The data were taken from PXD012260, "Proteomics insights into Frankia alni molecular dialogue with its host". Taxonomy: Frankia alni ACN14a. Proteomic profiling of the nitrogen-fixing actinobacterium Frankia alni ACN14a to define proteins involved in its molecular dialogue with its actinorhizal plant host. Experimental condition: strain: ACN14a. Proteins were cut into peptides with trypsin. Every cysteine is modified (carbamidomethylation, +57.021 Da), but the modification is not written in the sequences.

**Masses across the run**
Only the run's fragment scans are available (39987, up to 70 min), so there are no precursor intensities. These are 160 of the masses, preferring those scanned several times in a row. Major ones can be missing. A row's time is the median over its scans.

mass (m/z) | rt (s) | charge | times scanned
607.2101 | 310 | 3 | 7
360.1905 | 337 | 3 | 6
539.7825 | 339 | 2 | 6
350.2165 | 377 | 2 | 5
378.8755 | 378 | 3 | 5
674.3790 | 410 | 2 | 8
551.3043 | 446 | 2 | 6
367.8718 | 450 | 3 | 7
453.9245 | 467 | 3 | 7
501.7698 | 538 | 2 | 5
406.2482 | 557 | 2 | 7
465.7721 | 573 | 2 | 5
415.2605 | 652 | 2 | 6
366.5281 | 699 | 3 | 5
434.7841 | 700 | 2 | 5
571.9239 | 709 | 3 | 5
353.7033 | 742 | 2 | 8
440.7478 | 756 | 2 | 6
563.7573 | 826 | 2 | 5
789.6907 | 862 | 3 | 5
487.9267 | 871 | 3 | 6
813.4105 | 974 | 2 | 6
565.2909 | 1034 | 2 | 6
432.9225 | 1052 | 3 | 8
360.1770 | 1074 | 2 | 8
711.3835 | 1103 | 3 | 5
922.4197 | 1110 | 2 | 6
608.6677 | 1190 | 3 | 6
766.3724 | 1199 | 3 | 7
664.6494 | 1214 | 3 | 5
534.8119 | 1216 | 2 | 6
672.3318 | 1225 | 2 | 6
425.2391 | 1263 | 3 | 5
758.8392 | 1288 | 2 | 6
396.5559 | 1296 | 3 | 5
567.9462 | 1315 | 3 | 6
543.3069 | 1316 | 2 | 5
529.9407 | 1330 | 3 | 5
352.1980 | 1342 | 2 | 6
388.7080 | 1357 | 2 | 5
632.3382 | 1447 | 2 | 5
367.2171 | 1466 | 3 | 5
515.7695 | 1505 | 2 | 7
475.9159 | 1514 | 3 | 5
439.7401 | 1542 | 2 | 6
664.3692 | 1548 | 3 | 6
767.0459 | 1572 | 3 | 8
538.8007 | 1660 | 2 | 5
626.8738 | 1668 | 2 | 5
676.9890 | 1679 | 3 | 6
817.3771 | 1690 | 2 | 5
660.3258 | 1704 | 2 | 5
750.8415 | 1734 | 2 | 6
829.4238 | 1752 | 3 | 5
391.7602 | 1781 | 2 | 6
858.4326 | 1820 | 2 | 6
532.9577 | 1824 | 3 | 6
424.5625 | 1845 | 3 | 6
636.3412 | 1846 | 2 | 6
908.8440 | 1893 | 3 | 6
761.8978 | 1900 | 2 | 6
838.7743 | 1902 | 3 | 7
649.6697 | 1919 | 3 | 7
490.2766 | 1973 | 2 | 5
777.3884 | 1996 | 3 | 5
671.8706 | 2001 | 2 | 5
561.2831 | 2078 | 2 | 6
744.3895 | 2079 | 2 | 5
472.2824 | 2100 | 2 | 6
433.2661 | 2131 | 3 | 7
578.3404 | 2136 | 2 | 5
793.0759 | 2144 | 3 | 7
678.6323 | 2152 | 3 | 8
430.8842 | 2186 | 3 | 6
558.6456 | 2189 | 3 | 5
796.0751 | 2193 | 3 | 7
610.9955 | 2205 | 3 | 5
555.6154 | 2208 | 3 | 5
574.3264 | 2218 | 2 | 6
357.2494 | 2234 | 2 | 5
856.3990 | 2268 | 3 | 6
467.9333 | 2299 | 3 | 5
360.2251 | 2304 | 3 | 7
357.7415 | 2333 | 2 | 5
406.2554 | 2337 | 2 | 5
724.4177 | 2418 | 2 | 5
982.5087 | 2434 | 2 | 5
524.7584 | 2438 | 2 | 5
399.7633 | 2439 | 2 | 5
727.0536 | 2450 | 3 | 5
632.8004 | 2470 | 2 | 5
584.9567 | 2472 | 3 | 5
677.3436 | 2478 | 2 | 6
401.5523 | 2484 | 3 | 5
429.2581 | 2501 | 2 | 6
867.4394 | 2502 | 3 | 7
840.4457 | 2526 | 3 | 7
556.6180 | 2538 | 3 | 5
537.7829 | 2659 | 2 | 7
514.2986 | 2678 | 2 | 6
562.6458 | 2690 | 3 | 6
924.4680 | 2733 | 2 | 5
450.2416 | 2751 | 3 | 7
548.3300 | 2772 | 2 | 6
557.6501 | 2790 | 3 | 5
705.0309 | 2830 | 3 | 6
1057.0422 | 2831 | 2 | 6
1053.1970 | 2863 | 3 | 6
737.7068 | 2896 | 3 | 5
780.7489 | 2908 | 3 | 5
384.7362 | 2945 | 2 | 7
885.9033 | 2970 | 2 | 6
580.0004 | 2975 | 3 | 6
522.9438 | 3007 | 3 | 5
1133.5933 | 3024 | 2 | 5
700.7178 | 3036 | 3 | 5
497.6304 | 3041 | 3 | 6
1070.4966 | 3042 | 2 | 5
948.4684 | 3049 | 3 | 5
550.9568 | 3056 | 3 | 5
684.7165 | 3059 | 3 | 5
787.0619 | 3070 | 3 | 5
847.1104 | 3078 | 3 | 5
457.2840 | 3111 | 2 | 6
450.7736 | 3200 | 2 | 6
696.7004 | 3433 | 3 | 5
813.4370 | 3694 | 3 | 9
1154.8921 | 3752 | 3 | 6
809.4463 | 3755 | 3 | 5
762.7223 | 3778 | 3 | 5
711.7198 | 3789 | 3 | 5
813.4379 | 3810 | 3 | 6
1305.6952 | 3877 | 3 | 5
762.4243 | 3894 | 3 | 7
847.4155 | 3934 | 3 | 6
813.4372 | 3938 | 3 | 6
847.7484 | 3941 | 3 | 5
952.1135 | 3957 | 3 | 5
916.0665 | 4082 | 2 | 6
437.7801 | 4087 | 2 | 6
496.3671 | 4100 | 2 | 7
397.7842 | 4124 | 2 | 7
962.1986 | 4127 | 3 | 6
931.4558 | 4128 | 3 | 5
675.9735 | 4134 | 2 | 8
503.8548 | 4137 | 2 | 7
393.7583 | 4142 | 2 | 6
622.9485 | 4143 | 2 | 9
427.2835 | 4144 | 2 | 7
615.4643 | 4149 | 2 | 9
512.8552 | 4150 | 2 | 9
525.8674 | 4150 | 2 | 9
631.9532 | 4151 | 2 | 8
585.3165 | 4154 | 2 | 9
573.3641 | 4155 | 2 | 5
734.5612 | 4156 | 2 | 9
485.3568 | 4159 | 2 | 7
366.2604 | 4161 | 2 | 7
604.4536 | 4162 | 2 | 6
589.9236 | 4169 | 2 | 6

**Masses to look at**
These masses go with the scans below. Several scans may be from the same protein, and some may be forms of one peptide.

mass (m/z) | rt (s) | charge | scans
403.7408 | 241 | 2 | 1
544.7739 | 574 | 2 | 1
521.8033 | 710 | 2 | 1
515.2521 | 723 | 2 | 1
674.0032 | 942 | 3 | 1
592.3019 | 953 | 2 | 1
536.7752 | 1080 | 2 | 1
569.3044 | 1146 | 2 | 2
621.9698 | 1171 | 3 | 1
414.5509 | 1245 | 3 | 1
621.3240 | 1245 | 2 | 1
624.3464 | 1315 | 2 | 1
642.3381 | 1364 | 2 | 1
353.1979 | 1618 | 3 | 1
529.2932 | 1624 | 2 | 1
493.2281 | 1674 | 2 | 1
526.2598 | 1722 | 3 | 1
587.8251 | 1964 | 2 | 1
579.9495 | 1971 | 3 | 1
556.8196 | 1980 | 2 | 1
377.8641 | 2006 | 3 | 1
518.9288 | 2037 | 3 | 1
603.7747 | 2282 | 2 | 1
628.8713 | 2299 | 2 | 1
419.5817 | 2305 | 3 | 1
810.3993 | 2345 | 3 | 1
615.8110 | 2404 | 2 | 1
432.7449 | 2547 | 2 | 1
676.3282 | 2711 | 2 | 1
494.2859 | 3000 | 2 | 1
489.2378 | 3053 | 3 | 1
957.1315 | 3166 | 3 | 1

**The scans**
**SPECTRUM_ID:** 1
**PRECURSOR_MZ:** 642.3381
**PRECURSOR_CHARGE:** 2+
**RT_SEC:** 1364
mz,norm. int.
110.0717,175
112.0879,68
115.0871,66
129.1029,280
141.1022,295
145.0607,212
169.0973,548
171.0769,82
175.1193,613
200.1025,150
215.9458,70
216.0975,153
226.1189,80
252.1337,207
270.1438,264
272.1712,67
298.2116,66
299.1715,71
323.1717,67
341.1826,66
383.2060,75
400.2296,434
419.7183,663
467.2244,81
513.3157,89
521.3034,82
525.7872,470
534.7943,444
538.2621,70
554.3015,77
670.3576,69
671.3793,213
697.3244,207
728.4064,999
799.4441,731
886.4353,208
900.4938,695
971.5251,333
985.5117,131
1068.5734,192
Ranking:
  SGAPATAGGTLPAGR [near certain, 99%]
Peak assignments:
- y(1), 175.1193
- y(4), 400.2296
- y(5), 513.3157
- y(7), 671.3793
- y(8), 728.4064
- y(9), 799.4441
- y(10), 900.4938
- y(11), 971.5251
- y(12), 1068.5734
- y(12)^2, 534.7943
- b(2), 145.0607
- b(3), 216.0975
- y(4)-NH3, 383.2060
- y(12)-H2O^2, 525.7872
- b(6)-H2O, 467.2244
- b(7)-H2O, 538.2621
- internal AP-CO, 141.1022
- internal AP, 169.0973
- internal GAP, 226.1189
- internal PAT-H2O, 252.1337
- internal PAT, 270.1438
- internal APAT, 341.1826
- R-NH3 immonium, 112.0879

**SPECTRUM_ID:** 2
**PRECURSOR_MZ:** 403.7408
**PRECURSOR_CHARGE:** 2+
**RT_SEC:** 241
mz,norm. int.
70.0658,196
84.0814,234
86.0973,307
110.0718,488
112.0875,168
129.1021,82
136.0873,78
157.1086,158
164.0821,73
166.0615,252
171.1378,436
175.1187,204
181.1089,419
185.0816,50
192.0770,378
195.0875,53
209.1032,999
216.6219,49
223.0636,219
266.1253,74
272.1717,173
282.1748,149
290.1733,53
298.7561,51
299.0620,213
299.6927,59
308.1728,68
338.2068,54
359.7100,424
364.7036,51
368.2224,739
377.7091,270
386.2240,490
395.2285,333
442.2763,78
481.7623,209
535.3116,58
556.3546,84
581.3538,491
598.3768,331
Ranking:
  AHGLRPR [near certain, 99%]
Peak assignments:
- y(1), 175.1187
- y(2), 272.1717
- y(5), 598.3768
- y(5)^2, 299.6927
- y(6)^2, 368.2224
- b(2), 209.1032
- b(3), 266.1253
- b(5), 535.3116
- y(1)-H2O, 157.1086
- y(5)-NH3, 581.3538
- y(6)-NH3^2, 359.7100
- b(6)-NH3^2, 308.1728
- a(2), 181.1089
- parent-NH3^2, 395.2285
- internal HG, 195.0875
- P immonium, 70.0658
- L/I immonium, 86.0973
- H immonium, 110.0718
- R-NH3 immonium, 112.0875

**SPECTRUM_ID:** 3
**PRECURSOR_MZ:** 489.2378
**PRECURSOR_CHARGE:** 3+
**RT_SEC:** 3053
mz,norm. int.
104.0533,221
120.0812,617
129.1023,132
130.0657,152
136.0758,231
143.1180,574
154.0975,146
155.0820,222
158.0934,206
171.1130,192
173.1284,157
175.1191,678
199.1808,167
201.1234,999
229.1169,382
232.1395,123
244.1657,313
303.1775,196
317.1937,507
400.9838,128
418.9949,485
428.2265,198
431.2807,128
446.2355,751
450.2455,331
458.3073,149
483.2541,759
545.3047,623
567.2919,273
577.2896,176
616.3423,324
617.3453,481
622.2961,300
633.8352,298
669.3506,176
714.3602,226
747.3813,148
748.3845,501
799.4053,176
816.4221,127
Ranking: no reliable match

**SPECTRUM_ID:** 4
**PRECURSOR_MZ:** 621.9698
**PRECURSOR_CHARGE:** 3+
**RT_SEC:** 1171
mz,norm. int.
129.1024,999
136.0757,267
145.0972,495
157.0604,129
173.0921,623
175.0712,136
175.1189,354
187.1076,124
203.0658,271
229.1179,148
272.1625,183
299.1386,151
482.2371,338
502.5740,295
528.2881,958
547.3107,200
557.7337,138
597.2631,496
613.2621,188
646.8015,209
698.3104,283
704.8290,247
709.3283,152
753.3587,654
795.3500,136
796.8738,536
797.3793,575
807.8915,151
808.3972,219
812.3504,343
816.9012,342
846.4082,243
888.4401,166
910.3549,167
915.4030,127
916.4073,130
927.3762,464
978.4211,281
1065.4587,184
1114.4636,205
Ranking:
  TAVSPGADRPDGPDPAGQR [very likely, 90%]
Peak assignments:
- y(1), 175.1189
- y(5), 528.2881
- y(14)^2, 704.8290
- y(15)^2, 753.3587
- y(16)^2, 796.8738
- y(17)^2, 846.4082
- b(2), 173.0921
- b(3), 272.1625
- a(2), 145.0972
- y(16)^2+i, 797.3793

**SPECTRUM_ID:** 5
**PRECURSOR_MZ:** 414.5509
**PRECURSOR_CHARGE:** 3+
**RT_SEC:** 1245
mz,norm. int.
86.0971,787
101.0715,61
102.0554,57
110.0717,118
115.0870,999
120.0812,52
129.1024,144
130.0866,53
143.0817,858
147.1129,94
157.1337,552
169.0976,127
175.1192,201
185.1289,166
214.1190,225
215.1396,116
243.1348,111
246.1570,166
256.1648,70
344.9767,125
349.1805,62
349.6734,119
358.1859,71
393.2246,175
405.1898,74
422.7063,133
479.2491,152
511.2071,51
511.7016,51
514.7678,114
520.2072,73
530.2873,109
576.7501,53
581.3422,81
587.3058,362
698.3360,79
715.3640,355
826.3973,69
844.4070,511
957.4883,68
Ranking:
  AAAAIEQGHFAR [near certain, 99%]
Peak assignments:
- y(1), 175.1192
- y(2), 246.1570
- y(3), 393.2246
- y(4), 530.2873
- y(5), 587.3058
- y(6), 715.3640
- y(6)^2, 358.1859
- y(7), 844.4070
- y(7)^2, 422.7063
- y(8), 957.4883
- y(8)^2, 479.2491
- y(9)^2, 514.7678
- b(2), 143.0817
- b(3), 214.1190
- y(6)-NH3, 698.3360
- y(6)-NH3^2, 349.6734
- y(7)-H2O, 826.3973
- a(2), 115.0870
- internal AI-CO, 157.1337
- internal AI, 185.1289
- internal IE-CO, 215.1396
- internal IE, 243.1348
- internal AAI, 256.1648
- L/I immonium, 86.0971
- Q immonium, 101.0715
- E immonium, 102.0554
- H immonium, 110.0717
- F immonium, 120.0812

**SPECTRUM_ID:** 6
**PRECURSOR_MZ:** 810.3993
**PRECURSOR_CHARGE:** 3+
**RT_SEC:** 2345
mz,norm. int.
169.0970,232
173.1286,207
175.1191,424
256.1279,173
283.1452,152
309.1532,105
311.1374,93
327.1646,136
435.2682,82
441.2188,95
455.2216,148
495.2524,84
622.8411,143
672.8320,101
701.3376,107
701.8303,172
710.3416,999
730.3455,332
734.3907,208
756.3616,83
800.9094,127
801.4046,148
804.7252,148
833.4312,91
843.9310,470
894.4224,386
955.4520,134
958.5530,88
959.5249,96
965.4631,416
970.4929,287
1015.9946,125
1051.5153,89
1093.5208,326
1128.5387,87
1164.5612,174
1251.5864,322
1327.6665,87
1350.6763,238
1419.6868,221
Ranking:
  YFAPGRFPHRDDVIAYYGER [toss-up, 60%]
Peak assignments:
- y(1), 175.1191
- y(8), 970.4929
- b(2), 311.1374
- b(11)^2, 672.8320
- b(12)^2, 730.3455
- y(17)-NH3^2, 1015.9946
- y(18)-NH3^2, 1051.5153
- a(2), 283.1452
- parent-NH3^3, 804.7252
Likely also present: SIPASAQACGNQFLR (2+, m/z 810.40): y(3) 435.2682, y(6) 734.3907, y(7) 894.4224, y(8) 965.4631, y(9) 1093.5208, y(10) 1164.5612, y(11) 1251.5864

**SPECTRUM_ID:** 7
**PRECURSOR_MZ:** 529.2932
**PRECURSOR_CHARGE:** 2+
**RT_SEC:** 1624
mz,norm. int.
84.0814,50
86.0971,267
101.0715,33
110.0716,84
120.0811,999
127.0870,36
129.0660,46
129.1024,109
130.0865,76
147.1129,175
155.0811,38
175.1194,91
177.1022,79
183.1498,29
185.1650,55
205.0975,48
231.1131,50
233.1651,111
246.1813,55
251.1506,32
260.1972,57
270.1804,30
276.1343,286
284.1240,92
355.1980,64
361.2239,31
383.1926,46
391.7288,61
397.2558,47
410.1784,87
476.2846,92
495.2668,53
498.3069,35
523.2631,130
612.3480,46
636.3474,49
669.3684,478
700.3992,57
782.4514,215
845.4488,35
Ranking:
  AGFLGNTHIK [near certain, 99%]
Peak assignments:
- y(1), 147.1129
- y(2), 260.1972
- y(3), 397.2558
- y(4), 498.3069
- y(5), 612.3480
- y(6), 669.3684
- y(7), 782.4514
- y(7)^2, 391.7288
- b(2), 129.0660
- b(3), 276.1343
- y(1)-H2O, 129.1024
- y(1)-NH3, 130.0865
- a(2), 101.0715
- internal GF-CO, 177.1022
- internal GF, 205.0975
- internal HI, 251.1506
- internal GNTH, 410.1784
- K-NH3 immonium, 84.0814
- L/I immonium, 86.0971
- H immonium, 110.0716
- F immonium, 120.0811

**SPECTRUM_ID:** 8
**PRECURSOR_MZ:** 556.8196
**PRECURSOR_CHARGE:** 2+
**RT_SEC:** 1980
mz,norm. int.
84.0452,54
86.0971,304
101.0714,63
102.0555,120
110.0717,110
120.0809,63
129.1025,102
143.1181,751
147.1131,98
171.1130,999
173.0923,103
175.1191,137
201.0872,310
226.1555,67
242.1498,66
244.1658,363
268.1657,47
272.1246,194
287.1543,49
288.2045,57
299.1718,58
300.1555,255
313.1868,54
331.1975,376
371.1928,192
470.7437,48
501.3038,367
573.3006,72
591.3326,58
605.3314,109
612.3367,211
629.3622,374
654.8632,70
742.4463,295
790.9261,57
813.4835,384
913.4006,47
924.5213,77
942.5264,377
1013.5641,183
Ranking:
  VAEAIQGLSPK [near certain, 99%]
Peak assignments:
- y(1), 147.1131
- y(2), 244.1658
- y(3), 331.1975
- y(5), 501.3038
- y(6), 629.3622
- y(7), 742.4463
- y(8), 813.4835
- y(9), 942.5264
- y(10), 1013.5641
- b(2), 171.1130
- b(3), 300.1555
- b(4), 371.1928
- b(6), 612.3367
- y(1)-H2O, 129.1025
- y(2)-H2O, 226.1555
- y(3)-H2O, 313.1868
- y(5)-H2O^2, 242.1498
- y(9)-H2O, 924.5213
- a(2), 143.1181
- internal AE-CO, 173.0923
- internal AE, 201.0872
- internal AEA, 272.1246
- internal IQG, 299.1718
- E-H2O immonium, 84.0452
- L/I immonium, 86.0971
- Q immonium, 101.0714
- E immonium, 102.0555

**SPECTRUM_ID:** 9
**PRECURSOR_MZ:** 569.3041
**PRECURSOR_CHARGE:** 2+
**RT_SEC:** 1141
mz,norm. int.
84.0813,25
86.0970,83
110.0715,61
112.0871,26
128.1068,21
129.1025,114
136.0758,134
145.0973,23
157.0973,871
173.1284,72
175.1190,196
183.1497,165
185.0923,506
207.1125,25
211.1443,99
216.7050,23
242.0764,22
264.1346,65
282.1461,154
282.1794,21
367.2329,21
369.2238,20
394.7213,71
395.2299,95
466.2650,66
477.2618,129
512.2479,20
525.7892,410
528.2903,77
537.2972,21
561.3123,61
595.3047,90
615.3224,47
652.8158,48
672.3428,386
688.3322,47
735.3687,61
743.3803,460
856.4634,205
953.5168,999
Ranking:
  SPPLAGSPQGAR [near certain, 99%]
Peak assignments:
- y(1), 175.1190
- y(5), 528.2903
- y(6), 615.3224
- y(7), 672.3428
- y(8), 743.3803
- y(9), 856.4634
- y(10), 953.5168
- y(10)^2, 477.2618
- y(11)^2, 525.7892
- b(2), 185.0923
- b(3), 282.1461
- b(4), 395.2299
- b(5), 466.2650
- b(3)-H2O, 264.1346
- a(2), 157.0973
- a(4), 367.2329
- internal PL-CO, 183.1497
- internal PL, 211.1443
- internal PLA, 282.1794
- L/I immonium, 86.0970
- R-NH3 immonium, 112.0871

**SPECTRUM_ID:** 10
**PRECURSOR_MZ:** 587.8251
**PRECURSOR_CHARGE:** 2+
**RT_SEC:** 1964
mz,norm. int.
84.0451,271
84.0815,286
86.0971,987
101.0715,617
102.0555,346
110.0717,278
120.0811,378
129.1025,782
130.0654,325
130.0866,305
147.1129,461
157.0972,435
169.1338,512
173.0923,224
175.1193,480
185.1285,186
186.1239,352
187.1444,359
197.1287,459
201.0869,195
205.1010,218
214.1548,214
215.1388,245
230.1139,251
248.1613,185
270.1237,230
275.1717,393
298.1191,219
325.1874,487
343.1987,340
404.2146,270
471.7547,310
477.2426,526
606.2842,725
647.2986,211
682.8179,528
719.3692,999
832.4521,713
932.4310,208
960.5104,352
Ranking:
  LTQLLESTNR [near certain, 99%]
Peak assignments:
- y(1), 175.1193
- y(4), 477.2426
- y(5), 606.2842
- y(6), 719.3692
- y(7), 832.4521
- y(8), 960.5104
- b(2), 215.1388
- b(3), 343.1987
- y(8)-H2O^2, 471.7547
- b(2)-H2O, 197.1287
- b(3)-H2O, 325.1874
- a(2), 187.1444
- internal TQ, 230.1139
- E-H2O immonium, 84.0451
- L/I immonium, 86.0971
- Q immonium, 101.0715
- E immonium, 102.0555

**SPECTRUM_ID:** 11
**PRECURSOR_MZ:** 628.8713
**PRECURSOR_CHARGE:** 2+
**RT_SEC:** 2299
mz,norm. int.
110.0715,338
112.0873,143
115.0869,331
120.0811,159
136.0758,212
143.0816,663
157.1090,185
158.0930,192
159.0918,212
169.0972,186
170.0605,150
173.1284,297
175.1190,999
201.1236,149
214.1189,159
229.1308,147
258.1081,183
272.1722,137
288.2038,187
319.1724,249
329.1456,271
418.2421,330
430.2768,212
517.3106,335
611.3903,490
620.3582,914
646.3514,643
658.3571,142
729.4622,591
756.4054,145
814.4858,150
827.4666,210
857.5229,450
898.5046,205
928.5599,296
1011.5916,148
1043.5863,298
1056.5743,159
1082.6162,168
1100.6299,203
Ranking:
  RLLLDSEALAR [near certain, 99%]
Peak assignments:
- y(1), 175.1190
- y(4), 430.2768
- y(6), 646.3514
- y(10), 1100.6299
- b(5), 611.3903
- b(7), 827.4666
- b(8), 898.5046
- b(9), 1011.5916
- b(10), 1082.6162
- y(1)-H2O, 157.1090
- y(1)-NH3, 158.0930
- y(2)-NH3, 229.1308
- parent-NH3^2, 620.3582
- R-NH3 immonium, 112.0873

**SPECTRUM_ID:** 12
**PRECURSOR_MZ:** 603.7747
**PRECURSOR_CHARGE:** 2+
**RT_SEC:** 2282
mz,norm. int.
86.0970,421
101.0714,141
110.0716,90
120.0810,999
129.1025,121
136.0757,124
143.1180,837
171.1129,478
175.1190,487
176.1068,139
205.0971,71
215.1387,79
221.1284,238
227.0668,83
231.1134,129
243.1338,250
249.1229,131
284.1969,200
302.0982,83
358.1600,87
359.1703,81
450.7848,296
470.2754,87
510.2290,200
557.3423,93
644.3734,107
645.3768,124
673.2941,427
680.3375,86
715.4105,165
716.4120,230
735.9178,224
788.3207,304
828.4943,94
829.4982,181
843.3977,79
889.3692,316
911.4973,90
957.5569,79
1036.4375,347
Ranking:
  AVFTDYGYDR [near certain, 99%]
Peak assignments:
- y(1), 175.1190
- y(4), 510.2290
- y(5), 673.2941
- y(6), 788.3207
- y(7), 889.3692
- y(8), 1036.4375
- b(2), 171.1129
- a(2), 143.1180
- internal FT-CO, 221.1284
- internal FT-H2O, 231.1134
- internal FT, 249.1229
- F immonium, 120.0810
- Y immonium, 136.0757

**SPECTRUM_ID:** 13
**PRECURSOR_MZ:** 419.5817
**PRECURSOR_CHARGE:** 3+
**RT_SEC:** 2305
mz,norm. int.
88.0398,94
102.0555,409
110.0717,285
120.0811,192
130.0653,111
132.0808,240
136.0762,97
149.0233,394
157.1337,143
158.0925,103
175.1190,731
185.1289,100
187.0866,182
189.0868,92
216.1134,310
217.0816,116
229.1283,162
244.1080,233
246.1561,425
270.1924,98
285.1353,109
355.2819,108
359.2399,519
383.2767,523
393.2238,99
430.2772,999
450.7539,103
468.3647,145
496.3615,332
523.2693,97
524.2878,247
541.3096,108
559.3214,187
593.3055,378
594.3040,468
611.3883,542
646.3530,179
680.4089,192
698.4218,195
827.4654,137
Same neutral mass as scan 11, in a different charge state and at about the same time. Recurring here: that scan's b(5), b(7), y(1), y(4) and y(6).
Ranking:
  RLLLDSEALAR [near certain, 99%]
Peak assignments:
- y(1), 175.1190
- y(2), 246.1561
- y(3), 359.2399
- y(4), 430.2772
- y(5), 559.3214
- y(6), 646.3530
- b(2), 270.1924
- b(3), 383.2767
- b(4), 496.3615
- b(5), 611.3883
- b(6), 698.4218
- b(7), 827.4654
- y(1)-NH3, 158.0925
- y(2)-NH3, 229.1283
- y(5)-H2O, 541.3096
- b(6)-H2O, 680.4089
- a(3), 355.2819
- a(4), 468.3647
- internal AL-CO, 157.1337
- internal AL, 185.1289
- internal SE-CO, 189.0868
- internal SE, 217.0816
- D immonium, 88.0398
- E immonium, 102.0555

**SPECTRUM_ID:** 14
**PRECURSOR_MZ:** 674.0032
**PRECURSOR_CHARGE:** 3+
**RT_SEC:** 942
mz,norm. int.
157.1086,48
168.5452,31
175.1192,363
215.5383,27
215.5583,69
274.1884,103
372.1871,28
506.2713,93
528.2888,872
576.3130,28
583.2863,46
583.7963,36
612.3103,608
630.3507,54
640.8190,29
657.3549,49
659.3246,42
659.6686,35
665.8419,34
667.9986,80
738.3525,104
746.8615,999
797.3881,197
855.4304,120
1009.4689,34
Ranking:
  RTAVSPGADRPDGPDPAGQR [very likely, 90%]
Peak assignments:
- y(1), 175.1192
- y(5), 528.2888
- y(8), 797.3881
- y(10), 1009.4689
- y(11)^2, 583.2863
- b(9), 855.4304
- b(10)^2, 506.2713
- b(12)^2, 612.3103
- b(13)^2, 640.8190
- b(15)^2, 746.8615
- y(1)-H2O, 157.1086
- b(15)-NH3^2, 738.3525
- parent-H2O^3, 667.9986

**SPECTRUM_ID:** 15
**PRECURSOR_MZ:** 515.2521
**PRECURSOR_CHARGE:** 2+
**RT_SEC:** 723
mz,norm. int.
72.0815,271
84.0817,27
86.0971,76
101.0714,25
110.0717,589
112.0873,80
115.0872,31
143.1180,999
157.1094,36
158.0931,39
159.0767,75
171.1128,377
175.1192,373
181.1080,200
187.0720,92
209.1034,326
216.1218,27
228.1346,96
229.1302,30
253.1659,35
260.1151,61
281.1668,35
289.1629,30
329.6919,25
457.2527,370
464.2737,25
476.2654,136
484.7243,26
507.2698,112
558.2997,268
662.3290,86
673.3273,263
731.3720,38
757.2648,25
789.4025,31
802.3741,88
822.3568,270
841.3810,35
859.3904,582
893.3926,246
Ranking:
  AVGEDTPAGGR [near certain, 99%]
Peak assignments:
- y(1), 175.1192
- y(3), 289.1629
- y(5), 457.2527
- y(5)^2, 229.1302
- y(6), 558.2997
- y(7), 673.3273
- y(8), 802.3741
- y(9), 859.3904
- b(2), 171.1128
- b(3), 228.1346
- y(1)-H2O, 157.1094
- y(1)-NH3, 158.0931
- y(9)-H2O, 841.3810
- a(2), 143.1180
- internal GE-CO, 159.0767
- internal GE, 187.0720
- V immonium, 72.0815
- R-NH3 immonium, 112.0873
Likely also present: HACADMAVR (2+, m/z 515.73): b(2) 209.1034, y(4) 476.2654, y(6) 662.3290, y(7) 822.3568, y(8) 893.3926

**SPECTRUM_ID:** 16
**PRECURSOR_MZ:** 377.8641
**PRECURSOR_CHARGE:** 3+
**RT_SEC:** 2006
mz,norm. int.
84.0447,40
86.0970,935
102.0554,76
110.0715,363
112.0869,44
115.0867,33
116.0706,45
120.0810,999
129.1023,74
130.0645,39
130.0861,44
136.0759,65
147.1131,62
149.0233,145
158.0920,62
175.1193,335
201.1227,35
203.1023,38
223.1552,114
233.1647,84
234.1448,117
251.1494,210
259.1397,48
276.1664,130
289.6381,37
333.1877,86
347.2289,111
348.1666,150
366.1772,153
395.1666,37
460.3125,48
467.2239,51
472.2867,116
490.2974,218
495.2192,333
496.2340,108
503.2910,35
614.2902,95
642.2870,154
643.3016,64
Ranking:
  HLDEFLTTR [near certain, 99%]
Peak assignments:
- y(1), 175.1193
- y(2), 276.1664
- y(4), 490.2974
- b(2), 251.1494
- b(3), 366.1772
- b(4), 495.2192
- b(5), 642.2870
- y(1)-NH3, 158.0920
- y(2)-NH3, 259.1397
- y(4)-H2O, 472.2867
- b(3)-H2O, 348.1666
- a(2), 223.1552
- a(4), 467.2239
- a(5), 614.2902
- internal TT, 203.1023
- E-H2O immonium, 84.0447
- L/I immonium, 86.0970
- E immonium, 102.0554
- H immonium, 110.0715
- R-NH3 immonium, 112.0869
- F immonium, 120.0810

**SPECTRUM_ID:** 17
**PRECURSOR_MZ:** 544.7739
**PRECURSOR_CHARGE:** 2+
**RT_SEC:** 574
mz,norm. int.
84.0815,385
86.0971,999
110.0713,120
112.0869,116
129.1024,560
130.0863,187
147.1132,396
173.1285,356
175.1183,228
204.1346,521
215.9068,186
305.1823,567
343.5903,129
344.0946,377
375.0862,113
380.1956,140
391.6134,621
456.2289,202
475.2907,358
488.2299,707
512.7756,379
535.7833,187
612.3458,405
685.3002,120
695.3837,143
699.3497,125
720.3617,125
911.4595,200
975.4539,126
Ranking:
  LSEM[Oxidation]HAVTGK [near certain, 99%]
Peak assignments:
- y(1), 147.1132
- y(2), 204.1346
- y(3), 305.1823
- y(5), 475.2907
- y(6), 612.3458
- y(7)^2, 380.1956
- y(9), 975.4539
- y(9)^2, 488.2299
- b(6), 685.3002
- y(1)-H2O, 129.1024
- y(1)-NH3, 130.0863
- y(7)-CH4SO, 695.3837
- y(9)-CH4SO, 911.4595
- a(2), 173.1285
- parent-CH4SO^2, 512.7756
- K-NH3 immonium, 84.0815
- L/I immonium, 86.0971
- H immonium, 110.0713

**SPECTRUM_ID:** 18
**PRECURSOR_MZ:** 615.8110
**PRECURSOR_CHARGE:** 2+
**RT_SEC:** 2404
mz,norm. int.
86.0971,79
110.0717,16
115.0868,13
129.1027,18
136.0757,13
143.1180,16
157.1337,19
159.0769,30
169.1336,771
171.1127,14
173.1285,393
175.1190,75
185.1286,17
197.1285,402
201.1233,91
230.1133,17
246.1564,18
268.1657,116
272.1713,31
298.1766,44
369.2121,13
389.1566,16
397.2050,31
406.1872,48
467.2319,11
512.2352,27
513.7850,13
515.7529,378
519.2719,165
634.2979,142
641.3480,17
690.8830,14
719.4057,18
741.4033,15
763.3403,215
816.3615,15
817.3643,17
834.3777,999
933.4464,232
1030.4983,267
Ranking:
  SLPVAEDLCAR [near certain, 99%]
Peak assignments:
- y(1), 175.1190
- y(2), 246.1564
- y(3), 406.1872
- y(4), 519.2719
- y(5), 634.2979
- y(6), 763.3403
- y(7), 834.3777
- y(8), 933.4464
- y(8)^2, 467.2319
- y(9), 1030.4983
- y(9)^2, 515.7529
- b(2), 201.1233
- b(3), 298.1766
- y(3)-NH3, 389.1566
- y(7)-H2O, 816.3615
- a(2), 173.1285
- internal VA-CO, 143.1180
- internal PV-CO, 169.1336
- internal VA, 171.1127
- internal PV, 197.1285
- internal PVA, 268.1657
- internal PVAE, 397.2050
- internal PVAED, 512.2352
- L/I immonium, 86.0971

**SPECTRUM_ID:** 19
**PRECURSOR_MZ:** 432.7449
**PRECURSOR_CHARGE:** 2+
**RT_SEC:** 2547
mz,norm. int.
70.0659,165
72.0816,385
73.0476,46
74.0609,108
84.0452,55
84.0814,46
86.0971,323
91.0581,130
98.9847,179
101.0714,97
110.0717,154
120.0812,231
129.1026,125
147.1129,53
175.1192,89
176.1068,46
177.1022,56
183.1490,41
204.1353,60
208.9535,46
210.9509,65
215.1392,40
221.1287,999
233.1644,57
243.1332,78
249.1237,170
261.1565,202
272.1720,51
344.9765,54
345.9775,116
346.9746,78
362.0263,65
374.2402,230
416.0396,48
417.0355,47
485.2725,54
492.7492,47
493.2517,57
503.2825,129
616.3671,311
Ranking:
  TFLELGGK [near certain, 99%]
Peak assignments:
- y(1), 147.1129
- y(2), 204.1353
- y(3), 261.1565
- y(4), 374.2402
- y(5), 503.2825
- y(6), 616.3671
- b(2), 249.1237
- y(1)-H2O, 129.1026
- y(5)-H2O, 485.2725
- a(1), 74.0609
- a(2), 221.1287
- internal LE-CO, 215.1392
- internal LE, 243.1332
- E-H2O immonium, 84.0452
- K-NH3 immonium, 84.0814
- L/I immonium, 86.0971
- F immonium, 120.0812

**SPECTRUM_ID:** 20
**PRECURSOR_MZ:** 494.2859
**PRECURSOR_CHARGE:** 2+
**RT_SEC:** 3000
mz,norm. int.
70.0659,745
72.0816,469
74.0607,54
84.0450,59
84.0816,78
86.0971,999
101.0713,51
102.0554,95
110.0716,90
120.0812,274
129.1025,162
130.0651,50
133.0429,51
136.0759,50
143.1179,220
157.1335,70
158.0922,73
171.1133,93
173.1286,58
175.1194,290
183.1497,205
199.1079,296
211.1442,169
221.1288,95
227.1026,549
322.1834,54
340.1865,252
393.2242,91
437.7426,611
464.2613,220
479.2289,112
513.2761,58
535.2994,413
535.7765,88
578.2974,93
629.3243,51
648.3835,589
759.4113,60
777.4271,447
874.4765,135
Ranking:
  LPELAAFAR [near certain, 99%]
Peak assignments:
- y(1), 175.1194
- y(3), 393.2242
- y(4), 464.2613
- y(5), 535.2994
- y(6), 648.3835
- y(7), 777.4271
- y(8), 874.4765
- y(8)^2, 437.7426
- b(2), 211.1442
- b(3), 340.1865
- y(1)-NH3, 158.0922
- y(7)-H2O, 759.4113
- a(2), 183.1497
- internal PE-CO, 199.1079
- internal PE, 227.1026
- P immonium, 70.0659
- E-H2O immonium, 84.0450
- L/I immonium, 86.0971
- E immonium, 102.0554
- F immonium, 120.0812

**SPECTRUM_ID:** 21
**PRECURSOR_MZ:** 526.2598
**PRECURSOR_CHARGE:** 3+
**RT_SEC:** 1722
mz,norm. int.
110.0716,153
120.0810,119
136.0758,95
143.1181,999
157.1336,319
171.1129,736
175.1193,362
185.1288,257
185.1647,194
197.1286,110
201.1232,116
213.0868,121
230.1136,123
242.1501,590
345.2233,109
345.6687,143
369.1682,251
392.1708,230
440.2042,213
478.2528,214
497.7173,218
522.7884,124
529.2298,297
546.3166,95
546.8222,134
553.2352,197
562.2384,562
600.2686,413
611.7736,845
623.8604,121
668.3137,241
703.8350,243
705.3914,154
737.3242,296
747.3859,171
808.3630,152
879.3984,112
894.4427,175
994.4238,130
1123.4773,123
Ranking:
  GLALVEDAAHAHGCR [near certain, 99%]
Peak assignments:
- y(1), 175.1193
- y(3), 392.1708
- y(4), 529.2298
- y(5), 600.2686
- y(6), 737.3242
- y(6)^2, 369.1682
- y(7), 808.3630
- y(8), 879.3984
- y(8)^2, 440.2042
- y(9), 994.4238
- y(9)^2, 497.7173
- y(10), 1123.4773
- y(10)^2, 562.2384
- y(11)^2, 611.7736
- y(12)^2, 668.3137
- y(13)^2, 703.8350
- b(2), 171.1129
- b(3), 242.1501
- y(10)-H2O^2, 553.2352
- a(2), 143.1181
- internal LA-CO, 157.1336
- internal LA, 185.1288
- H immonium, 110.0716

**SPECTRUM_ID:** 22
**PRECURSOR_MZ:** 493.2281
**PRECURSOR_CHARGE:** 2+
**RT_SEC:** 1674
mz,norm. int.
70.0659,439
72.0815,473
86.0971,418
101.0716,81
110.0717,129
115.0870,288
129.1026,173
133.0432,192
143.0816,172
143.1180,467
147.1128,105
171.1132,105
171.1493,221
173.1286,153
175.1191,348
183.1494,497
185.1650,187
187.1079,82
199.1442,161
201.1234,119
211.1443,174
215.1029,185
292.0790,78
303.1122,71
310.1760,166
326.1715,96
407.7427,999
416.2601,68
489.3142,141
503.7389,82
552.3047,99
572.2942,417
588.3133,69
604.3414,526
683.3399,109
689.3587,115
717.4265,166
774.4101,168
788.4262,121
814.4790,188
Ranking:
  AACMIEYK [near certain, 99%]
Peak assignments:
- y(1), 147.1128
- y(2), 310.1760
- y(4), 552.3047
- y(5), 683.3399
- b(2), 143.0816
- b(3), 303.1122
- y(1)-H2O, 129.1026
- a(2), 115.0870
- L/I immonium, 86.0971
- C(cam) immonium, 133.0432
Likely also present: GLPIDVSKR (2+, m/z 492.80): b(2) 171.1132, y(1) 175.1191, y(4) 489.3142, y(5) 604.3414, y(6) 717.4265, y(7) 814.4790

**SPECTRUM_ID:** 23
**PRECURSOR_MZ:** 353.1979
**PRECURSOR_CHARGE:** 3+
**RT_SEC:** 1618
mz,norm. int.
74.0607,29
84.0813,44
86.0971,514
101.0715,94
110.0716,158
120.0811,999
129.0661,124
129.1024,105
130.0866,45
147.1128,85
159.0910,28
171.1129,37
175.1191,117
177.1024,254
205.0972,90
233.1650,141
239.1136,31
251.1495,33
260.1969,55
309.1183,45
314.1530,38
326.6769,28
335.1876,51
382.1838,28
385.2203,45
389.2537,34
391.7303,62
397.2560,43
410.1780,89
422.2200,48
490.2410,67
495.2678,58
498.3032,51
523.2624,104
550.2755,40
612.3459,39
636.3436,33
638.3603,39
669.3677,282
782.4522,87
The same neutral mass as scan 7, at another charge and at about the same time. Shared peaks include that scan's y(1), y(2), y(3), y(4), y(5), y(6), y(7) and y(7)^2.
Ranking:
  AGFLGNTHIK [near certain, 99%]
Peak assignments:
- y(1), 147.1128
- y(1)^2, 74.0607
- y(2), 260.1969
- y(3), 397.2560
- y(4), 498.3032
- y(5), 612.3459
- y(6), 669.3677
- y(6)^2, 335.1876
- y(7), 782.4522
- y(7)^2, 391.7303
- b(2), 129.0661
- y(1)-H2O, 129.1024
- y(1)-NH3, 130.0866
- y(6)-NH3^2, 326.6769
- a(2), 101.0715
- internal LG, 171.1129
- internal GF-CO, 177.1024
- internal GF, 205.0972
- internal TH, 239.1136
- internal HI, 251.1495
- internal GNTH, 410.1780
- K-NH3 immonium, 84.0813
- L/I immonium, 86.0971
- H immonium, 110.0716
- F immonium, 120.0811

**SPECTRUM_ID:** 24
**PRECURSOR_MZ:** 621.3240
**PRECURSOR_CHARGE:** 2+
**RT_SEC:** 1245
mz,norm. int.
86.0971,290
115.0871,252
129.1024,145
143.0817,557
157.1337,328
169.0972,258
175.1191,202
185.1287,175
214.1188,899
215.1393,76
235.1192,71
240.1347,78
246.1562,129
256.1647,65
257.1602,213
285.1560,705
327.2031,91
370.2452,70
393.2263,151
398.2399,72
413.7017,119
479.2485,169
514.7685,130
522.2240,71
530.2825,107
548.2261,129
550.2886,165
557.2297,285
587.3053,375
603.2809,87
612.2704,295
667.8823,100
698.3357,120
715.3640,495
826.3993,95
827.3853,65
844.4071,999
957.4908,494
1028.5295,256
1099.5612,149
Same neutral mass as scan 5, at another charge and at about the same time. Recurring here: scan 5's y(3), y(4), y(5), y(6), y(7), y(8), y(8)^2 and y(9)^2.
Ranking:
  AAAAIEQGHFAR [near certain, 99%]
Peak assignments:
- y(1), 175.1191
- y(2), 246.1562
- y(3), 393.2263
- y(4), 530.2825
- y(5), 587.3053
- y(6), 715.3640
- y(7), 844.4071
- y(8), 957.4908
- y(8)^2, 479.2485
- y(9), 1028.5295
- y(9)^2, 514.7685
- y(10), 1099.5612
- y(10)^2, 550.2886
- b(2), 143.0817
- b(3), 214.1188
- b(4), 285.1560
- b(5), 398.2399
- y(6)-NH3, 698.3357
- y(7)-H2O, 826.3993
- y(7)-NH3, 827.3853
- y(7)-H2O^2, 413.7017
- a(2), 115.0871
- a(4), 257.1602
- a(5), 370.2452
- internal AI-CO, 157.1337
- internal AI, 185.1287
- internal AAI, 256.1647
- internal AAAI, 327.2031
- L/I immonium, 86.0971

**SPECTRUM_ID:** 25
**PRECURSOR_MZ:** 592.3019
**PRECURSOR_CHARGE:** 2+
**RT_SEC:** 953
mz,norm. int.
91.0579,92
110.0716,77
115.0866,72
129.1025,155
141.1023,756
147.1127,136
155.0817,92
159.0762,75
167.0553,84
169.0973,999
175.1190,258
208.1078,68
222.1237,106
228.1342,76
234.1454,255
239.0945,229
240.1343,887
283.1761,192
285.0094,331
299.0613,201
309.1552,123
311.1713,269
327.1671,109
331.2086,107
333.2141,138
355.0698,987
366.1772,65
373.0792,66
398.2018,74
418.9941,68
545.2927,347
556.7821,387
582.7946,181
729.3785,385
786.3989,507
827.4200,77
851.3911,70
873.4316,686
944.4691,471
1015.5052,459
Ranking:
  APAASGPSPDVSK [near certain, 99%]
Peak assignments:
- y(1), 147.1127
- y(2), 234.1454
- y(3), 333.2141
- y(5), 545.2927
- y(7), 729.3785
- y(8), 786.3989
- y(9), 873.4316
- y(10), 944.4691
- y(11), 1015.5052
- y(12)^2, 556.7821
- b(2), 169.0973
- b(3), 240.1343
- b(4), 311.1713
- b(5), 398.2018
- b(10), 851.3911
- y(1)-H2O, 129.1025
- b(3)-H2O, 222.1237
- a(2), 141.1023
- a(4), 283.1761
- internal GP, 155.0817
- internal AS, 159.0762
- internal PAAS, 327.1671

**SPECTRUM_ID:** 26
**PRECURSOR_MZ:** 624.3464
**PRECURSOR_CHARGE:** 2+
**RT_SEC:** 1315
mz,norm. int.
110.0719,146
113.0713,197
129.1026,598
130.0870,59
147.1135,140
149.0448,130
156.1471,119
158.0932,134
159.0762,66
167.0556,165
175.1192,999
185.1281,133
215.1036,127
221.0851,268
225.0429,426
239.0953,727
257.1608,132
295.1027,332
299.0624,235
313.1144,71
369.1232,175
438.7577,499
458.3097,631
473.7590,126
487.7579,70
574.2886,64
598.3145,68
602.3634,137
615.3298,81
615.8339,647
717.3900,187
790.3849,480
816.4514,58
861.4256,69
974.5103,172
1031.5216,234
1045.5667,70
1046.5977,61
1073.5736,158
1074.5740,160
Ranking:
  AKGDRFDAIVR [near certain, 99%]
Peak assignments:
- y(1), 175.1192
- y(4), 458.3097
- y(7)^2, 438.7577
- b(3), 257.1608
- b(7), 790.3849
- b(8), 861.4256
- b(9), 974.5103
- b(9)^2, 487.7579
- b(10), 1073.5736
- y(1)-NH3, 158.0932
- y(9)-NH3, 1031.5216
- parent-NH3^2, 615.8339
- internal AI, 185.1281
- b(10)+i, 1074.5740

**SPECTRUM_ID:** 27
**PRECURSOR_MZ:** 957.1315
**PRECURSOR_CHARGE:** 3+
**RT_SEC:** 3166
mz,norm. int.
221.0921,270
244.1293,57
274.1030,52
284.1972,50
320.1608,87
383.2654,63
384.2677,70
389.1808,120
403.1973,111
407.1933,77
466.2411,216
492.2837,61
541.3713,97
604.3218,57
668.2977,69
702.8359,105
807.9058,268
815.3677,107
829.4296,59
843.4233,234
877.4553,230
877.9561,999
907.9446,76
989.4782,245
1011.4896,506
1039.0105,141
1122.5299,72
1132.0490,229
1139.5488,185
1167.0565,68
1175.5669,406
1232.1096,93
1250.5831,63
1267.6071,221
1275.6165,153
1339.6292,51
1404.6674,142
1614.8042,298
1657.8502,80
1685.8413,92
Ranking:
  YGVSLSGEVYEAPLHQQPVFSDYAGR [near certain, 99%]
Peak assignments:
- y(4), 466.2411
- y(6), 668.2977
- y(7), 815.3677
- y(9), 1011.4896
- y(10), 1139.5488
- y(11), 1267.6071
- y(12), 1404.6674
- y(12)^2, 702.8359
- y(14), 1614.8042
- y(14)^2, 807.9058
- y(15), 1685.8413
- y(15)^2, 843.4233
- y(16)^2, 907.9446
- y(17)^2, 989.4782
- y(18)^2, 1039.0105
- y(20)^2, 1132.0490
- y(21)^2, 1175.5669
- y(22)^2, 1232.1096
- y(23)^2, 1275.6165
- b(2), 221.0921
- b(3), 320.1608
- b(4), 407.1933
- y(10)-NH3, 1122.5299
- y(11)-NH3, 1250.5831
- y(21)-NH3^2, 1167.0565
- b(4)-H2O, 389.1808
- b(25)-NH3^2, 1339.6292
- internal GVS, 244.1293
- internal SGE, 274.1030
- internal PLHQQ, 604.3218

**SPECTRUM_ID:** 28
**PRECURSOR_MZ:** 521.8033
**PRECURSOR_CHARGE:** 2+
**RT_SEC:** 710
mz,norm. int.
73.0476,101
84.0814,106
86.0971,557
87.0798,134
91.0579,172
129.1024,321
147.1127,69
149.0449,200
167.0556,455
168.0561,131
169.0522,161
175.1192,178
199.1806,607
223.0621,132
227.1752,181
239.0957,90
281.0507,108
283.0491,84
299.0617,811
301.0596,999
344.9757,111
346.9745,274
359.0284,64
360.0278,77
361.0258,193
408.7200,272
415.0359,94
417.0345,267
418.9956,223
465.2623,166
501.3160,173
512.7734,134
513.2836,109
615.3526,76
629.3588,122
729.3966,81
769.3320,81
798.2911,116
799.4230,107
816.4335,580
Ranking:
  LLSNNPTKR [near certain, 99%]
Peak assignments:
- y(1), 175.1192
- y(4), 501.3160
- y(5), 615.3526
- y(6), 729.3966
- y(7), 816.4335
- y(7)^2, 408.7200
- y(8)^2, 465.2623
- b(2), 227.1752
- a(2), 199.1806
- K-NH3 immonium, 84.0814
- L/I immonium, 86.0971

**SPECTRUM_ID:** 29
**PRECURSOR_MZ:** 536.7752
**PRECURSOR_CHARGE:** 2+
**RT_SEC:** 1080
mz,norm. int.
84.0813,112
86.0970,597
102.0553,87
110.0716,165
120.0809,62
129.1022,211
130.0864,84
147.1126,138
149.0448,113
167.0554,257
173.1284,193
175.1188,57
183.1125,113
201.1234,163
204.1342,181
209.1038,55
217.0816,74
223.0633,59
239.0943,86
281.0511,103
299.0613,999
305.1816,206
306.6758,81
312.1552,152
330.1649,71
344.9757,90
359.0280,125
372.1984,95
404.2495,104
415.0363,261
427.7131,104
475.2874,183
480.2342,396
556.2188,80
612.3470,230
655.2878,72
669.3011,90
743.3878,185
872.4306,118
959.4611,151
Relative to scan 17, the neutral mass is about 16.00 Da lighter. The peaks in common include that scan's y(1), y(2), y(3), y(5) and y(6). Moved by the same mass, divided by the ion's charge: scan 17's b(6) to 669.3011, y(7)^2 to 372.1984, y(9) to 959.4611, y(9)^2 to 480.2342.
Ranking:
  LSEMHAVTGK [near certain, 99%]
Peak assignments:
- y(1), 147.1126
- y(2), 204.1342
- y(3), 305.1816
- y(4), 404.2495
- y(5), 475.2874
- y(6), 612.3470
- y(6)^2, 306.6758
- y(7), 743.3878
- y(7)^2, 372.1984
- y(8), 872.4306
- y(9), 959.4611
- y(9)^2, 480.2342
- b(2), 201.1234
- b(3), 330.1649
- b(6), 669.3011
- y(1)-H2O, 129.1022
- y(1)-NH3, 130.0864
- y(8)-H2O^2, 427.7131
- b(2)-H2O, 183.1125
- b(3)-H2O, 312.1552
- a(2), 173.1284
- internal HA, 209.1038
- internal SE, 217.0816
- K-NH3 immonium, 84.0813
- L/I immonium, 86.0970
- E immonium, 102.0553
- H immonium, 110.0716

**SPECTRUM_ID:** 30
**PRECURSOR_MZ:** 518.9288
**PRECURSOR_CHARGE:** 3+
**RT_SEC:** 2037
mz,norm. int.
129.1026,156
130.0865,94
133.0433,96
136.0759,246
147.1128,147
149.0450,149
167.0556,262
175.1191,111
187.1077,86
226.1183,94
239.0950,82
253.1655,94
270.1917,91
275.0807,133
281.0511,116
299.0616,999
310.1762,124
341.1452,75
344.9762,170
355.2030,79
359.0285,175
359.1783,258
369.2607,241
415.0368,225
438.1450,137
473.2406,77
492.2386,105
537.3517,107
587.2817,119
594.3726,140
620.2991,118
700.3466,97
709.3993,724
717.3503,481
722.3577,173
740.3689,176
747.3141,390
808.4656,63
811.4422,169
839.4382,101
Ranking:
  LRVPAGDVCNYYK [near certain, 99%]
Peak assignments:
- y(1), 147.1128
- y(2), 310.1762
- y(3), 473.2406
- y(4), 587.2817
- y(5), 747.3141
- b(2), 270.1917
- b(3), 369.2607
- b(5), 537.3517
- b(6), 594.3726
- b(7), 709.3993
- b(7)^2, 355.2030
- b(8), 808.4656
- y(1)-H2O, 129.1026
- y(1)-NH3, 130.0865
- b(2)-NH3, 253.1655
- internal PAG, 226.1183
- internal PAGD, 341.1452
- internal CNY, 438.1450
- C(cam) immonium, 133.0433
- Y immonium, 136.0759

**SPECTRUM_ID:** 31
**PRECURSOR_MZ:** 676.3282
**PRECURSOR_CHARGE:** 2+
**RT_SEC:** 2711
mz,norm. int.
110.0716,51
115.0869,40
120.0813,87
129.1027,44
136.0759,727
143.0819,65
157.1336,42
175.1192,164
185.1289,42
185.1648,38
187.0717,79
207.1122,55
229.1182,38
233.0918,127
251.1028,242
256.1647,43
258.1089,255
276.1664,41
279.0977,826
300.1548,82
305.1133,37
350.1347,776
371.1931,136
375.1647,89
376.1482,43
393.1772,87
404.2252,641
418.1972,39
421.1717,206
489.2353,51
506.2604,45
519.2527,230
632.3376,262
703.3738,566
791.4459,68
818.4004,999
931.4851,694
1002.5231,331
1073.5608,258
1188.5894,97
Ranking:
  YDAALDALDGATR [near certain, 99%]
Peak assignments:
- y(1), 175.1192
- y(2), 276.1664
- y(4), 404.2252
- y(5), 519.2527
- y(6), 632.3376
- y(7), 703.3738
- y(8), 818.4004
- y(9), 931.4851
- y(10), 1002.5231
- y(11), 1073.5608
- y(12), 1188.5894
- b(2), 279.0977
- b(3), 350.1347
- b(4), 421.1717
- a(2), 251.1028
- a(4), 393.1772
- internal AA-CO, 115.0869
- internal AA, 143.0819
- internal AL-CO, 157.1336
- internal AL, 185.1289
- internal DA, 187.0717
- internal LD, 229.1182
- internal AAL, 256.1647
- internal DAA, 258.1089
- internal ALD, 300.1548
- internal DAAL, 371.1931
- Y immonium, 136.0759

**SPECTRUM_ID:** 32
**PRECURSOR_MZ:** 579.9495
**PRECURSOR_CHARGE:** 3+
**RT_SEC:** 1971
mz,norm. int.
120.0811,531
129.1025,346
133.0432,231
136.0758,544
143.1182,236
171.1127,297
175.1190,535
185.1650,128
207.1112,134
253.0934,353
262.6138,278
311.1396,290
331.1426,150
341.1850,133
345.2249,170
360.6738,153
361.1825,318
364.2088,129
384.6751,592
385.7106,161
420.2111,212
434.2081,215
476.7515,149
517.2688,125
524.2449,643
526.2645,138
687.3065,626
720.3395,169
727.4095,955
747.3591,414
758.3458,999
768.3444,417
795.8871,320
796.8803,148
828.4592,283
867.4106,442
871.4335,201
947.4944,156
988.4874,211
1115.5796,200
Ranking:
  FPHRDDVIAYYGER [near certain, 99%]
Peak assignments:
- y(1), 175.1190
- y(3), 361.1825
- y(4), 524.2449
- y(5), 687.3065
- y(6), 758.3458
- y(7), 871.4335
- y(12)^2, 747.3591
- y(13)^2, 795.8871
- b(6), 768.3444
- b(6)^2, 384.6751
- b(7), 867.4106
- b(7)^2, 434.2081
- b(9)^2, 526.2645
- y(8)-H2O^2, 476.7515
- b(9)-H2O^2, 517.2688
- internal PHRDDV, 720.3395
- F immonium, 120.0811
- Y immonium, 136.0758
Likely also present: VACTPIGDGLR (2+, m/z 579.80): b(2) 171.1127, b(3) 331.1426, y(3) 345.2249, y(7) 727.4095, y(8) 828.4592, y(9) 988.4874

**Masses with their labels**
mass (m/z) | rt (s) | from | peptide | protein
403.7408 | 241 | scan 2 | AHGLRPR | Beta-ketoadipyl CoA thiolase with thiolase-like domain, phenylacetic acid metabolism (Q0RL69)
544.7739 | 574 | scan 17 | LSEM[Oxidation]HAVTGK | Aminotransferase (Q0RTB9)
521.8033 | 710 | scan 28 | LLSNNPTKR | ribA
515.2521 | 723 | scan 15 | AVGEDTPAGGR | ribA
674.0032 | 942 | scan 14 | RTAVSPGADRPDGPDPAGQR | pdxH
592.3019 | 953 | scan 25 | APAASGPSPDVSK | HTH cro/C1-type domain-containing protein (Q0RNT7)
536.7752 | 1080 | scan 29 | LSEMHAVTGK | Aminotransferase (Q0RTB9)
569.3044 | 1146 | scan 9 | SPPLAGSPQGAR | Aminoglycoside phosphotransferase domain-containing protein (Q0RLR9)
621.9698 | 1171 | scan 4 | TAVSPGADRPDGPDPAGQR | pdxH
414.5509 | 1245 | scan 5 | AAAAIEQGHFAR | Beta-ketoadipyl CoA thiolase with thiolase-like domain, phenylacetic acid metabolism (Q0RL69)
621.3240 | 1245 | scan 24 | AAAAIEQGHFAR | Beta-ketoadipyl CoA thiolase with thiolase-like domain, phenylacetic acid metabolism (Q0RL69)
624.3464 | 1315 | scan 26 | AKGDRFDAIVR | Aminoglycoside phosphotransferase domain-containing protein (Q0RLR9)
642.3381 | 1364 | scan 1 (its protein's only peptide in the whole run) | SGAPATAGGTLPAGR | Effector-associated domain-containing protein (Q0RF21) (rests on one peptide)
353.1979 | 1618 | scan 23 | AGFLGNTHIK | Aminotransferase (Q0RTB9)
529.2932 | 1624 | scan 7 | AGFLGNTHIK | Aminotransferase (Q0RTB9)
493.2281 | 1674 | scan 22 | AACMIEYK | Aminoglycoside phosphotransferase domain-containing protein (Q0RLR9)
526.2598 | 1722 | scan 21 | GLALVEDAAHAHGCR | Aminotransferase (Q0RTB9)
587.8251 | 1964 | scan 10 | LTQLLESTNR | HTH cro/C1-type domain-containing protein (Q0RNT7)
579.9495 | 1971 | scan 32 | FPHRDDVIAYYGER | Aminoglycoside phosphotransferase domain-containing protein (Q0RLR9)
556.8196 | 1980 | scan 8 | VAEAIQGLSPK | Aminoglycoside phosphotransferase domain-containing protein (Q0RLR9)
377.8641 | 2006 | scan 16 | HLDEFLTTR | Aminotransferase (Q0RTB9)
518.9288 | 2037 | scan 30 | LRVPAGDVCNYYK | Aminotransferase (Q0RTB9)
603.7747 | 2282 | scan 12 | AVFTDYGYDR | Beta-ketoadipyl CoA thiolase with thiolase-like domain, phenylacetic acid metabolism (Q0RL69)
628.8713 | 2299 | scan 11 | RLLLDSEALAR | Aminoglycoside phosphotransferase domain-containing protein (Q0RLR9)
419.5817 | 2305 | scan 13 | RLLLDSEALAR | Aminoglycoside phosphotransferase domain-containing protein (Q0RLR9)
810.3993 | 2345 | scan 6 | YFAPGRFPHRDDVIAYYGER (uncertain) | Aminoglycoside phosphotransferase domain-containing protein (Q0RLR9), if the peptide is right
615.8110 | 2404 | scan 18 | SLPVAEDLCAR | Aminotransferase (Q0RTB9)
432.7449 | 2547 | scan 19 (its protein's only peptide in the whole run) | TFLELGGK | Aldehyde dehydrogenase (Q0RQX6) (rests on one peptide)
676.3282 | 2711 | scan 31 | YDAALDALDGATR | Aminotransferase (Q0RTB9)
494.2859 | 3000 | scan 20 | LPELAAFAR | ribA
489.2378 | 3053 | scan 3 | not assigned | -
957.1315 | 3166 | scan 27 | YGVSLSGEVYEAPLHQQPVFSDYAGR | Aminotransferase (Q0RTB9)

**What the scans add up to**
- Scans 2, 5, 12 and 24: 3 peptides of Beta-ketoadipyl CoA thiolase with thiolase-like domain, phenylacetic acid metabolism (FRAAL3092, Q0RL69). These scans cover residues 178-189, 231-240 and 285-291 of its 411 residues.
- Scans 4 and 14: 2 peptides of Pyridoxine/pyridoxamine 5'-phosphate oxidase (pdxH, Q0RUF3). These scans cover residues 13-32 of its 241 residues.
- Scans 7, 16, 17, 18, 21, 23, 27, 29, 30 and 31: 8 peptides of Aminotransferase (FRAAL0507, Q0RTB9). These scans cover residues 150-164, 215-224, 231-240, 245-253, 260-285 and 307-343 of its 376 residues.
- Scans 8, 9, 11, 13, 22, 26 and 32: 6 peptides of Aminoglycoside phosphotransferase domain-containing protein (FRAAL2891, Q0RLR9). These scans cover residues 40-51, 263-276 and 295-335 of its 338 residues. Scan 6 may belong here too.
- Scans 10 and 25: 2 peptides of HTH cro/C1-type domain-containing protein (FRAAL2150, Q0RNT7). These scans cover residues 19-31 and 252-261 of its 509 residues.
- Scans 15, 20 and 28: 3 peptides of Riboflavin biosynthesis protein RibBA (ribA, Q0RF94). These scans cover residues 241-249, 417-425 and 470-480 of its 516 residues.